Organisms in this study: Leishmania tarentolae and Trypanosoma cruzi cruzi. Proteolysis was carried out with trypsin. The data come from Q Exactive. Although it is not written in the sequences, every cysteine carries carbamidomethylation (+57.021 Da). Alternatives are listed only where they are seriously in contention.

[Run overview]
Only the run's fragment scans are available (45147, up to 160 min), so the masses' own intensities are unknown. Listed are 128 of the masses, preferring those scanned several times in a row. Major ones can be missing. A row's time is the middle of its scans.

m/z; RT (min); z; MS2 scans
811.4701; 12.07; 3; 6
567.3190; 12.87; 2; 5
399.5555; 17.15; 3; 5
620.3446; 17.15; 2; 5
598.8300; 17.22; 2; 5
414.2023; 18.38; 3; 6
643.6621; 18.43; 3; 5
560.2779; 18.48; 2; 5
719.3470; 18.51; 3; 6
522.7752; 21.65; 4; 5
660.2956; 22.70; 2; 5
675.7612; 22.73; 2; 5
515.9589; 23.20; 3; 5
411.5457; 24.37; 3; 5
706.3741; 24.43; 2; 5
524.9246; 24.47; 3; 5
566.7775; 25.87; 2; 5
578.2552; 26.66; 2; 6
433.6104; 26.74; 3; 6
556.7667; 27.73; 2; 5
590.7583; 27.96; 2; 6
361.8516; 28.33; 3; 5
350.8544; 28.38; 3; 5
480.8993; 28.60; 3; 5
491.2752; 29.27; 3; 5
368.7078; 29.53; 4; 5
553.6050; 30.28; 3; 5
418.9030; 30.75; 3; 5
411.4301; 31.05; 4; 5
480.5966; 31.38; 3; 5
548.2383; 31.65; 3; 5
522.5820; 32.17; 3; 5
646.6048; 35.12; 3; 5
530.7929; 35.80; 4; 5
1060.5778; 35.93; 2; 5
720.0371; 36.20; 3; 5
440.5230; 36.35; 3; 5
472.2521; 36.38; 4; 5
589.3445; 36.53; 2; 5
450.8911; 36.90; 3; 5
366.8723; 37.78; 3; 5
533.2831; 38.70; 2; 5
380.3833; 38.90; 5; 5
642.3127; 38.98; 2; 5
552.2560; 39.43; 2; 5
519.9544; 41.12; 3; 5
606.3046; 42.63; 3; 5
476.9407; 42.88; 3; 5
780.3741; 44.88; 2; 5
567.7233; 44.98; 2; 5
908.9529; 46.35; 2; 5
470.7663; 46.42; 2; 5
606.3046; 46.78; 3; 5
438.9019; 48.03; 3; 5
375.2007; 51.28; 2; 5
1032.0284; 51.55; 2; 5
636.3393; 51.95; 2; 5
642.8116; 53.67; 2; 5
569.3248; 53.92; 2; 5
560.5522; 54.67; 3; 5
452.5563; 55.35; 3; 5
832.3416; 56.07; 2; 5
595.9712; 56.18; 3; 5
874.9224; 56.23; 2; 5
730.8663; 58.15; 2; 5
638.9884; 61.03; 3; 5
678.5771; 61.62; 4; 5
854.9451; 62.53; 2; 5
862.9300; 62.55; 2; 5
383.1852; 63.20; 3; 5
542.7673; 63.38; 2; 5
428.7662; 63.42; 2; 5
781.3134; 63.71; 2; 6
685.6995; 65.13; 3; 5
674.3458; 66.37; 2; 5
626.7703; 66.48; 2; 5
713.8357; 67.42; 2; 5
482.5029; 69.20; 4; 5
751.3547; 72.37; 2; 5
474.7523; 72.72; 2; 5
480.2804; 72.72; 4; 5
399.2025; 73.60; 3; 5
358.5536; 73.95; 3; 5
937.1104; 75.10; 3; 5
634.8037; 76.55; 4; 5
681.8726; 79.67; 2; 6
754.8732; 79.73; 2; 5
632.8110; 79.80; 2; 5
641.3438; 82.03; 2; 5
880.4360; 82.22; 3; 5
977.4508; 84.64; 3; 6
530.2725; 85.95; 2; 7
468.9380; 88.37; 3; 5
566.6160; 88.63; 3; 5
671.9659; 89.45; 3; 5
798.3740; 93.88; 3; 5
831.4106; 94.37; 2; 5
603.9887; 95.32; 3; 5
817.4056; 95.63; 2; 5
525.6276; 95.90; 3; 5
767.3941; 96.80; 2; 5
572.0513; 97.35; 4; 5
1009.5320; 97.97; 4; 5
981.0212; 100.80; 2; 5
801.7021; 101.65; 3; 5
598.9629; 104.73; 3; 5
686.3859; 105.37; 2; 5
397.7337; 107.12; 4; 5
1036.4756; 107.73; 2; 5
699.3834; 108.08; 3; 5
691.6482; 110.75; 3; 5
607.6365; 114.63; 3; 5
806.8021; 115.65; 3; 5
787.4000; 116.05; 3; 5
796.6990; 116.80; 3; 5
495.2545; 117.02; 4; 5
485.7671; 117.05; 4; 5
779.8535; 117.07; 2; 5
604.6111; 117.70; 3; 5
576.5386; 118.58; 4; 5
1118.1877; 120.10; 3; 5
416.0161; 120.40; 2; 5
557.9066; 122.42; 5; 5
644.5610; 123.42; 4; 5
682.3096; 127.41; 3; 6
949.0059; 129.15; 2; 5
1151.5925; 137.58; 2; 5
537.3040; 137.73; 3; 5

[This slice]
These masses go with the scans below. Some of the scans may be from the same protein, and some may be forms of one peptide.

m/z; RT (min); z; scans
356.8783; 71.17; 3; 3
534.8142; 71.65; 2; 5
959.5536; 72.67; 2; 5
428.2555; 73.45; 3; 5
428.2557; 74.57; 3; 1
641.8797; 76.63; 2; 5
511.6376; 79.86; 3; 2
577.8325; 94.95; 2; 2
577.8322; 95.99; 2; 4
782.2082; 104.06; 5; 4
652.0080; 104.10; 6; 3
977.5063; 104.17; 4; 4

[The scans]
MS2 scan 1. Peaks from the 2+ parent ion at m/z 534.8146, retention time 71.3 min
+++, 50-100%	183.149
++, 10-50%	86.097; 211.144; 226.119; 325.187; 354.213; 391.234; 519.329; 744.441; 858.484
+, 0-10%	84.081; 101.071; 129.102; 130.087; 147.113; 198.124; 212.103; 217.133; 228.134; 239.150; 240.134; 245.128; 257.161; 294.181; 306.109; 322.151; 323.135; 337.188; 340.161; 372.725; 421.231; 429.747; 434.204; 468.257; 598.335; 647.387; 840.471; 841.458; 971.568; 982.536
Peak identities:
y1 +K	147.113
y2 +F	294.181
y3 +P	391.234
y4 +K	519.329
y5 +Q	647.387
y6 +P	744.441
y6 2+	372.725
y7 +N	858.484
y7 2+	429.747
y8 +I	971.568
b2 +PI	211.144
b3 +N	325.187
y1-H2O	129.102
y1-NH3	130.087
y7-NH3	841.458
y7-NH3 2+	421.231
a2	183.149
int PQ-CO	198.124
int NP	212.103
int PF-CO	217.133
int PQ	226.119
int IN	228.134
int PF	245.128
int QK	257.161
int NPQ	340.161
int PQK	354.213
int NPQK	468.257
int PQKPF	598.335
immonium K-NH3	84.081
immonium L/I	86.097
immonium Q	101.071
Shortlist:
1. PINPQKPFK, probability 99%

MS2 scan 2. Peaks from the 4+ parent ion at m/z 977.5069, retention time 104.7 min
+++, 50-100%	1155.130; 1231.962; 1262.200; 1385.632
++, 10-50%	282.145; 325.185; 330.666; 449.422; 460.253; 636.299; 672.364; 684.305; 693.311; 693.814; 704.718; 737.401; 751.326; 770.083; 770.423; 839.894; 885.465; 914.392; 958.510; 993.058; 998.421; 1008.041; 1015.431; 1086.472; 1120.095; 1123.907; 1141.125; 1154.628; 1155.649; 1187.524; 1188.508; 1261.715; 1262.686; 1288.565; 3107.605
Peak identities:
y5	636.299
y6 +D	751.326
y7 +Y	914.392
y8 +T	1015.431
y9 +A	1086.472
y10 +T	1187.524
y11 +T	1288.565
y12 +P	1385.632
y12 2+	693.311
y15 2+ +PPV	839.894
b23 2+	1261.715
y8-NH3	998.421
y12-H2O 2+	684.305
b21-H2O 2+	1154.628
b21-NH3 2+	1155.130
int PIN	325.185
y12 2+ isotope	693.814
Shortlist:
1. TIPINPQKPFKLHTAGRDDVPPVPTTATYDTEQMK, probability 90%

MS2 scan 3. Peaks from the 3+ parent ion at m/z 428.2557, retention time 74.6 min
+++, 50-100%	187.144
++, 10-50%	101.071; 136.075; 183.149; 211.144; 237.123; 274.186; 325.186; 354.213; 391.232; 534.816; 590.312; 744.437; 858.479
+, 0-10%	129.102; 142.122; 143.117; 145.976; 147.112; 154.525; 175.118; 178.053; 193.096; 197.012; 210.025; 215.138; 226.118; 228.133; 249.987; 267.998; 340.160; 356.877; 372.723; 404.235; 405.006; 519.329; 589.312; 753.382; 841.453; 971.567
Relative to scan 1, this peptide measures about 214.13 Da heavier. Recurring here: scan 1's y1, y3, y4, y6, y6 2+, y7 and y8.
Peak identities:
y1 +K	147.112
y3 +PF	391.232
y4 +K	519.329
y6 +PQ	744.437
y6 2+	372.723
y7 +N	858.479
y8 +I	971.567
y9 2+ +P	534.816
y9 3+	356.877
b2 +TI	215.138
y1-H2O	129.102
y7-NH3	841.453
a2	187.144
int IP-CO	183.149
int IP	211.144
int PQ	226.118
int IN	228.133
int PIN	325.186
int NPQ	340.160
int PQK	354.213
immonium Q	101.071
Shortlist:
1. TIPINPQKPFK, probability 99%

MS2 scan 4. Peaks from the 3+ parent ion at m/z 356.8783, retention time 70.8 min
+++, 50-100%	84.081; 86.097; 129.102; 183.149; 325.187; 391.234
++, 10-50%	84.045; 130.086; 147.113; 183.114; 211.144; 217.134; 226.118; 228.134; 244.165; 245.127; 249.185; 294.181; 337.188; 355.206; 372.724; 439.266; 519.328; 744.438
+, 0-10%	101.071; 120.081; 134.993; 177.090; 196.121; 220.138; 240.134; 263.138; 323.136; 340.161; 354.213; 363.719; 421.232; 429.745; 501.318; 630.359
Same neutral mass as scan 1, at another charge. Shared peaks include that scan's b3, y1, y2, y3, y4, y6, y6 2+ and y7 2+.
Peak identities:
y1 +K	147.113
y2 +F	294.181
y3 +P	391.234
y3 2+	196.121
y4 +K	519.328
y6 +PQ	744.438
y6 2+	372.724
y7 2+ +N	429.745
b2 +PI	211.144
b3 +N	325.187
y1-H2O	129.102
y1-NH3	130.086
y4-H2O	501.318
y5-NH3	630.359
y7-NH3 2+	421.232
a2	183.149
int PF-CO	217.134
int PQ	226.118
int IN	228.134
int PF	245.127
int NPQ	340.161
int PQK	354.213
immonium Q-NH3	84.045
immonium K-NH3	84.081
immonium L/I	86.097
immonium Q	101.071
immonium F	120.081
Shortlist:
1. PINPQKPFK, probability 99%

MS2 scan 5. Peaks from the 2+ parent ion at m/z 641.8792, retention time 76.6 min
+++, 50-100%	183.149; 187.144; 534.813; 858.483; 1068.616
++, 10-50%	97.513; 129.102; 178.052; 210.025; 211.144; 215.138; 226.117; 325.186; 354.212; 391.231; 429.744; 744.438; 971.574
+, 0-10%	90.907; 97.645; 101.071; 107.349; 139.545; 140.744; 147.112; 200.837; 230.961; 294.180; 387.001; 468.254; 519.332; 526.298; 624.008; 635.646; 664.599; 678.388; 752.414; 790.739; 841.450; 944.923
The same neutral mass as scan 3, at another charge, but 2 min later. Shared peaks include that scan's b2, y1, y3, y4, y6, y7, y8 and y9 2+.
Peak identities:
y1 +K	147.112
y2 +F	294.180
y3 +P	391.231
y4 +K	519.332
y6 +PQ	744.438
y7 +N	858.483
y7 2+	429.744
y8 +I	971.574
y9 +P	1068.616
y9 2+	534.813
b2 +TI	215.138
y1-H2O	129.102
y7-NH3	841.450
y9-NH3 2+	526.298
a2	187.144
int IP-CO	183.149
int IP	211.144
int PQ	226.117
int PIN	325.186
int PQK	354.212
int NPQK	468.254
int PINPQK	678.388
immonium Q	101.071
Shortlist:
1. TIPINPQKPFK, probability 99%

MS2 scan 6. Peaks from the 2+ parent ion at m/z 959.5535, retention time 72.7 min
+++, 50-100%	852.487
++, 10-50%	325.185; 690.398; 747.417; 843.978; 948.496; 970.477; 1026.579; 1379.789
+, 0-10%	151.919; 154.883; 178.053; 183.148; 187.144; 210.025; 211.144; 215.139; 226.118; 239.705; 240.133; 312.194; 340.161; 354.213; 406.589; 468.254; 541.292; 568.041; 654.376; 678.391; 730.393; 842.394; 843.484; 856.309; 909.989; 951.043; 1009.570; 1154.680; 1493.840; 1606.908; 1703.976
Compared with scan 3, the neutral mass is about 635.35 Da heavier. The peaks in common include that scan's b2. Moved by the same mass, divided by the ion's charge: that scan's y3 to 1026.579 (y9 here), y4 to 1154.680 (y10 here), y6 to 1379.789 (y12 here), y6 2+ to 690.398 (y12 2+ here), y7 to 1493.840 (y13 here).
Peak identities:
y5	541.292
y6 +L	654.376
y9 +PFK	1026.579
y10 +K	1154.680
y12 +PQ	1379.789
y12 2+	690.398
y13 +N	1493.840
y13 2+	747.417
y14 +I	1606.908
y15 +P	1703.976
y15 2+	852.487
b2 +TI	215.139
b3 +P	312.194
b15 2+	843.978
y9-NH3	1009.570
y15-H2O 2+	843.484
a2	187.144
p-NH3 2+	951.043
int IP-CO	183.148
int IP	211.144
int PQ	226.118
int PIN	325.185
int NPQ	340.161
int PQK	354.213
int NPQK	468.254
int PINPQK	678.391
Shortlist:
1. TIPINPQKPFKLHTAGR, probability 99%

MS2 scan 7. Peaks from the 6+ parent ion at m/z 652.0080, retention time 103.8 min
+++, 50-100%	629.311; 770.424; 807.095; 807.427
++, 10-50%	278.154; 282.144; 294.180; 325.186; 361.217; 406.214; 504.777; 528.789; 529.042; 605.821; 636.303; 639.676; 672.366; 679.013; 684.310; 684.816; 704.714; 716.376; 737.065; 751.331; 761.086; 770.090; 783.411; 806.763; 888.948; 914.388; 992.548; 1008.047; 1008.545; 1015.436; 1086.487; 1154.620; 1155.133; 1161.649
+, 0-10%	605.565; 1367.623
Same neutral mass as scan 2, at another charge. Recurring here: that scan's y5, y6, y7, y8 and y9.
Peak identities:
y2 +MK	278.154
y3 +Q	406.214
y5 +TE	636.303
y6 +D	751.331
y7 +Y	914.388
y8 +T	1015.436
y9 +A	1086.487
b18 2+	1008.047
b18 3+	672.366
y12-H2O	1367.623
y12-H2O 2+	684.310
y12-NH3 2+	684.816
b3-H2O	294.180
b21-H2O 2+	1154.620
b21-NH3 2+	1155.133
int PIN	325.186
b18 2+ isotope	1008.545
Shortlist:
1. TIPINPQKPFKLHTAGRDDVPPVPTTATYDTEQMK, probability 60%

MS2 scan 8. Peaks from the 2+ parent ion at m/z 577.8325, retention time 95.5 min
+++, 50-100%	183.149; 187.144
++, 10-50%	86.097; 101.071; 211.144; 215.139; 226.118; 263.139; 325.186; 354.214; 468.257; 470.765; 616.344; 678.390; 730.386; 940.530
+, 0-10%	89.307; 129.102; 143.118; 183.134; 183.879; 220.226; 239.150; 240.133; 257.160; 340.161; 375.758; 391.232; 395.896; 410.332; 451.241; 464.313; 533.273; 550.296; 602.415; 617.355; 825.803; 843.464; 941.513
Relative to scan 5, the neutral mass is about 128.09 Da lighter. Recurring here: that scan's b2. Shifted by that mass: that scan's y3 to 263.139 (y2 here), y4 to 391.232 (y3 here), y6 to 616.344 (y5 here), y7 to 730.386 (y6 here), y8 to 843.464 (y7 here).
Peak identities:
y2 +PF	263.139
y3 +K	391.232
y5 +PQ	616.344
y6 +N	730.386
y7 +I	843.464
y8 +P	940.530
y8 2+	470.765
b2 +TI	215.139
a2	187.144
int IP-CO	183.149
int IP	211.144
int PQ	226.118
int QK	257.160
int PIN	325.186
int NPQ	340.161
int PQK	354.214
int NPQK	468.257
int PINPQ	550.296
int PINPQK	678.390
immonium L/I	86.097
immonium Q	101.071
Shortlist:
1. TIPINPQKPF, probability 99%

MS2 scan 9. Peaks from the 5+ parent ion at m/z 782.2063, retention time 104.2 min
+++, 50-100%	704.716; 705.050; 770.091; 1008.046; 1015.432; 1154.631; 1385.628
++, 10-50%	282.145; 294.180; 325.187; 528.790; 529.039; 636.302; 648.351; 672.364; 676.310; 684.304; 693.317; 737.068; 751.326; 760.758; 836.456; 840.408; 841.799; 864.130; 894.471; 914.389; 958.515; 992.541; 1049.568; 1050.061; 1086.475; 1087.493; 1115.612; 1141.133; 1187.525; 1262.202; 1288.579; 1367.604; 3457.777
The same neutral mass as scan 2, in a different charge state and at about the same time. The peaks in common include that scan's y6, y7, y8, y9, y10, y11, y12 and y12 2+.
Peak identities:
y5	636.302
y6 +D	751.326
y7 +Y	914.389
y8 +T	1015.432
y9 +A	1086.475
y10 +T	1187.525
y11 +T	1288.579
y12 +P	1385.628
y12 2+	693.317
y12-H2O	1367.604
y12-H2O 2+	684.304
b3-H2O	294.180
b21-H2O 2+	1154.631
int PIN	325.187
Shortlist:
1. TIPINPQKPFKLHTAGRDDVPPVPTTATYDTEQMK, probability 90%

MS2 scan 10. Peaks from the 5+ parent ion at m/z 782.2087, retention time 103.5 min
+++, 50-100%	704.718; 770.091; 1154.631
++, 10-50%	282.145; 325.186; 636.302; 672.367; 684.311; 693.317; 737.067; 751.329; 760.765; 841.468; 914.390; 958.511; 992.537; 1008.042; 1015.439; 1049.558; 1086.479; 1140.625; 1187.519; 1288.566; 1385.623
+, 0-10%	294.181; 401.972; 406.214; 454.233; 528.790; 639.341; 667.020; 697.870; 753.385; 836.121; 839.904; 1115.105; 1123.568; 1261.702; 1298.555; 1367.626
The same neutral mass as scan 2, in a different charge state. Recurring here: scan 2's y7, y8, y9, y10, y11, y12, y12 2+ and y15 2+.
Peak identities:
y3 +QMK	406.214
y5 +TE	636.302
y6 +D	751.329
y7 +Y	914.390
y8 +T	1015.439
y9 +A	1086.479
y10 +T	1187.519
y11 +T	1288.566
y12 +P	1385.623
y12 2+	693.317
y15 2+ +PPV	839.904
y30 3+	1123.568
b20 2+	1115.105
b23 2+ +PPV	1261.702
b23 3+	841.468
y12-H2O	1367.626
y12-H2O 2+	684.311
b3-H2O	294.181
b21-H2O 2+	1154.631
int PIN	325.186
Shortlist:
1. TIPINPQKPFKLHTAGRDDVPPVPTTATYDTEQMK, probability 90%

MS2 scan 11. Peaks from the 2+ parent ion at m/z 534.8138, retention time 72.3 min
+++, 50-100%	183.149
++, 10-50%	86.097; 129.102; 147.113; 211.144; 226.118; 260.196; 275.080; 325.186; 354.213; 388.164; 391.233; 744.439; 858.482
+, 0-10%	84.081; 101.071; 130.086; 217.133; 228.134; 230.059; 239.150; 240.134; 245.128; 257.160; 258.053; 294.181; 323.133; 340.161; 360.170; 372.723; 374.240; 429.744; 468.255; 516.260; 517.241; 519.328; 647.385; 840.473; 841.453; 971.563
The same neutral mass as scan 4, in a different charge state, but 2 min later. Recurring here: scan 4's b3, y1, y2, y3, y4, y6, y6 2+ and y7 2+.
Peak identities:
y1 +K	147.113
y2 +F	294.181
y3 +P	391.233
y4 +K	519.328
y5 +Q	647.385
y6 +P	744.439
y6 2+	372.723
y7 +N	858.482
y7 2+	429.744
y8 +I	971.563
b2 +PI	211.144
b3 +N	325.186
y1-H2O	129.102
y1-NH3	130.086
y7-NH3	841.453
a2	183.149
int PF-CO	217.133
int PQ	226.118
int IN	228.134
int PF	245.128
int QK	257.160
int NPQ	340.161
int PQK	354.213
int NPQK	468.255
immonium K-NH3	84.081
immonium L/I	86.097
immonium Q	101.071
Shortlist:
1. PINPQKPFK, probability 99%

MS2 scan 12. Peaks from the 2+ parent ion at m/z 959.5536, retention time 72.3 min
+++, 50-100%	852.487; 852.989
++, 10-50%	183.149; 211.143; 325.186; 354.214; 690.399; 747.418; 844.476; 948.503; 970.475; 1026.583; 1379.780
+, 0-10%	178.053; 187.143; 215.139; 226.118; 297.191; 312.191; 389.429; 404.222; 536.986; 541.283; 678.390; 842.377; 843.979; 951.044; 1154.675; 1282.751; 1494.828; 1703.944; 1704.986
Same precursor as scan 6 and at about the same time. Shared peaks include scan 6's y5, y9, y10, y12, y12 2+, y13 2+, y15 and y15 2+.
Peak identities:
y4	404.222
y5 +H	541.283
y9	1026.583
y10 +K	1154.675
y11 +Q	1282.751
y12 +P	1379.780
y12 2+	690.399
y13 2+ +N	747.418
y15 +PI	1703.944
y15 2+	852.487
b2 +TI	215.139
b3 +P	312.191
b15 2+	843.979
a2	187.143
p-NH3 2+	951.044
int IP-CO	183.149
int IP	211.143
int PQ	226.118
int PIN	325.186
int PQK	354.214
int PINPQK	678.390
b15 2+ isotope	844.476
y15 2+ isotope	852.989
Shortlist:
1. TIPINPQKPFKLHTAGR, probability 99%

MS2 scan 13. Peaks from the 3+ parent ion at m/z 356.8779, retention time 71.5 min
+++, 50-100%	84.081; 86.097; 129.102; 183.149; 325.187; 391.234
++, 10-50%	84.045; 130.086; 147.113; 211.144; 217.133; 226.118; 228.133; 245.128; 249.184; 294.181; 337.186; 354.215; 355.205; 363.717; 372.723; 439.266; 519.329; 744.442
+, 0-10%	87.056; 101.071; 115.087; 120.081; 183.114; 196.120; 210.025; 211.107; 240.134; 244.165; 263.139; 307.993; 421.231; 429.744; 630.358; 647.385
Same neutral mass as scan 11, at another charge. Shared peaks include that scan's y1, y2, y3, y4, y5, y6, y6 2+ and y7 2+.
Peak identities:
y1 +K	147.113
y2 +F	294.181
y3 +P	391.234
y3 2+	196.120
y4 +K	519.329
y5 +Q	647.385
y6 +P	744.442
y6 2+	372.723
y7 2+ +N	429.744
b2 +PI	211.144
b3 +N	325.187
y1-H2O	129.102
y1-NH3	130.086
y5-NH3	630.358
y7-NH3 2+	421.231
a2	183.149
int PF-CO	217.133
int PQ	226.118
int IN	228.133
int PF	245.128
int PQK	354.215
immonium Q-NH3	84.045
immonium K-NH3	84.081
immonium L/I	86.097
immonium N	87.056
immonium Q	101.071
immonium F	120.081
Shortlist:
1. PINPQKPFK, probability 99%

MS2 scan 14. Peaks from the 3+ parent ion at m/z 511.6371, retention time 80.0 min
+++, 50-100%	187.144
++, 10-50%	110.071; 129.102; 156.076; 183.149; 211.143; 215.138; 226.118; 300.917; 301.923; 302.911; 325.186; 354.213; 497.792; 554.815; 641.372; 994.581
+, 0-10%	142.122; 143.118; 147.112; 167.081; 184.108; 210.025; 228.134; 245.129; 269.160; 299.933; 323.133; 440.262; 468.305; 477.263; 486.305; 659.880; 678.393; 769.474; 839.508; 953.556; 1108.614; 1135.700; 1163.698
Against scan 3, the neutral mass is about 250.14 Da heavier. Shared peaks include that scan's b2. Moved by the same mass, divided by the ion's charge: that scan's y3 to 641.372 (y5 here), y4 to 769.474 (y6 here), y6 to 994.581 (y8 here), y6 2+ to 497.792 (y8 2+ here), y7 to 1108.614 (y9 here).
Peak identities:
y1 +H	156.076
y2 +L	269.160
y5 +PFK	641.372
y6 +K	769.474
y8 +PQ	994.581
y8 2+	497.792
y9 +N	1108.614
y9 2+	554.815
y11 2+ +PI	659.880
b2 +TI	215.138
a2	187.144
int IP-CO	183.149
int IP	211.143
int PQ	226.118
int IN	228.134
int PF	245.129
int PIN	325.186
int PQK	354.213
int PFKL	486.305
int PINPQK	678.393
immonium H	110.071
Shortlist:
1. TIPINPQKPFKLH, probability 99%

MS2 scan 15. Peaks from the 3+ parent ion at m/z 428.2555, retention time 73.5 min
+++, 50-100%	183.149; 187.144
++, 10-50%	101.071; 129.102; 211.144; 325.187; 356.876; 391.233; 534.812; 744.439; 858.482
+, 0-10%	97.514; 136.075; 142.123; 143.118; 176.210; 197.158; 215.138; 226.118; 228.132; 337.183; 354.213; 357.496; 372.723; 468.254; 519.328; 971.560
The same precursor as scan 3. Shared peaks include that scan's y3, y4, y6, y6 2+, y7, y8, y9 2+ and y9 3+.
Peak identities:
y3 +PFK	391.233
y4 +K	519.328
y6 +PQ	744.439
y6 2+	372.723
y7 +N	858.482
y8 +I	971.560
y9 2+ +P	534.812
y9 3+	356.876
b2 +TI	215.138
y1-H2O	129.102
a2	187.144
int IP-CO	183.149
int IP	211.144
int PQ	226.118
int IN	228.132
int PIN	325.187
int PQK	354.213
int NPQK	468.254
immonium Q	101.071
Shortlist:
1. TIPINPQKPFK, probability 99%

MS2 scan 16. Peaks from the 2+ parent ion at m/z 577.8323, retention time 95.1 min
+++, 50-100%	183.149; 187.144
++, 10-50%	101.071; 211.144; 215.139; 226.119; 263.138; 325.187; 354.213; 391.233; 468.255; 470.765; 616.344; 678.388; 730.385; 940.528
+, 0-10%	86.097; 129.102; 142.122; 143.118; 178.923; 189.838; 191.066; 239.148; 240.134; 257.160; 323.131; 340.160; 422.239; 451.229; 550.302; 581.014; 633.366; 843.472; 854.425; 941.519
Same precursor as scan 8 and at about the same time. Shared peaks include that scan's b2, y2, y3, y5, y6, y7, y8 and y8 2+.
Peak identities:
y2 +PF	263.138
y3 +K	391.233
y5 +PQ	616.344
y6 +N	730.385
y7 +I	843.472
y7 2+	422.239
y8 +P	940.528
y8 2+	470.765
b2 +TI	215.139
a2	187.144
int IP-CO	183.149
int IP	211.144
int PQ	226.119
int QK	257.160
int PIN	325.187
int NPQ	340.160
int PQK	354.213
int NPQK	468.255
int PINPQK	678.388
immonium L/I	86.097
immonium Q	101.071
Shortlist:
1. TIPINPQKPF, probability 99%

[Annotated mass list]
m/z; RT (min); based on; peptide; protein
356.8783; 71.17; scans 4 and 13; PINPQKPFK; Pyruvate dehydrogenase E1 component subunit alpha (O96865)
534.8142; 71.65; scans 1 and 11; PINPQKPFK; Pyruvate dehydrogenase E1 component subunit alpha (O96865)
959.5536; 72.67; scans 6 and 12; TIPINPQKPFKLHTAGR; Pyruvate dehydrogenase E1 component subunit alpha (O96865)
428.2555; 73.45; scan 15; TIPINPQKPFK; Pyruvate dehydrogenase E1 component subunit alpha (O96865)
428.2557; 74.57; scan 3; TIPINPQKPFK; Pyruvate dehydrogenase E1 component subunit alpha (O96865)
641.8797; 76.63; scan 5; TIPINPQKPFK; Pyruvate dehydrogenase E1 component subunit alpha (O96865)
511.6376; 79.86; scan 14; TIPINPQKPFKLH; Pyruvate dehydrogenase E1 component subunit alpha (O96865)
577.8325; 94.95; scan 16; TIPINPQKPF; Pyruvate dehydrogenase E1 component subunit alpha (O96865)
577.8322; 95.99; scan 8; TIPINPQKPF; Pyruvate dehydrogenase E1 component subunit alpha (O96865)
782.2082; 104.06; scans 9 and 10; TIPINPQKPFKLHTAGRDDVPPVPTTATYDTEQMK; Pyruvate dehydrogenase E1 component subunit alpha (O96865)
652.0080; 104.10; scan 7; TIPINPQKPFKLHTAGRDDVPPVPTTATYDTEQMK (uncertain); Pyruvate dehydrogenase E1 component subunit alpha (O96865), if the peptide is right
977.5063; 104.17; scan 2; TIPINPQKPFKLHTAGRDDVPPVPTTATYDTEQMK; Pyruvate dehydrogenase E1 component subunit alpha (O96865)

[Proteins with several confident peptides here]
- Scans 1, 2, 3, 4, 5, 6, 8, 9, 10, 11, 12, 13, 14, 15 and 16: 6 peptides of Pyruvate dehydrogenase E1 component subunit alpha (C3747_2g671, O96865, Trypanosoma cruzi). These scans cover residues 14-48 of its 378 residues. Scan 7 may belong here too.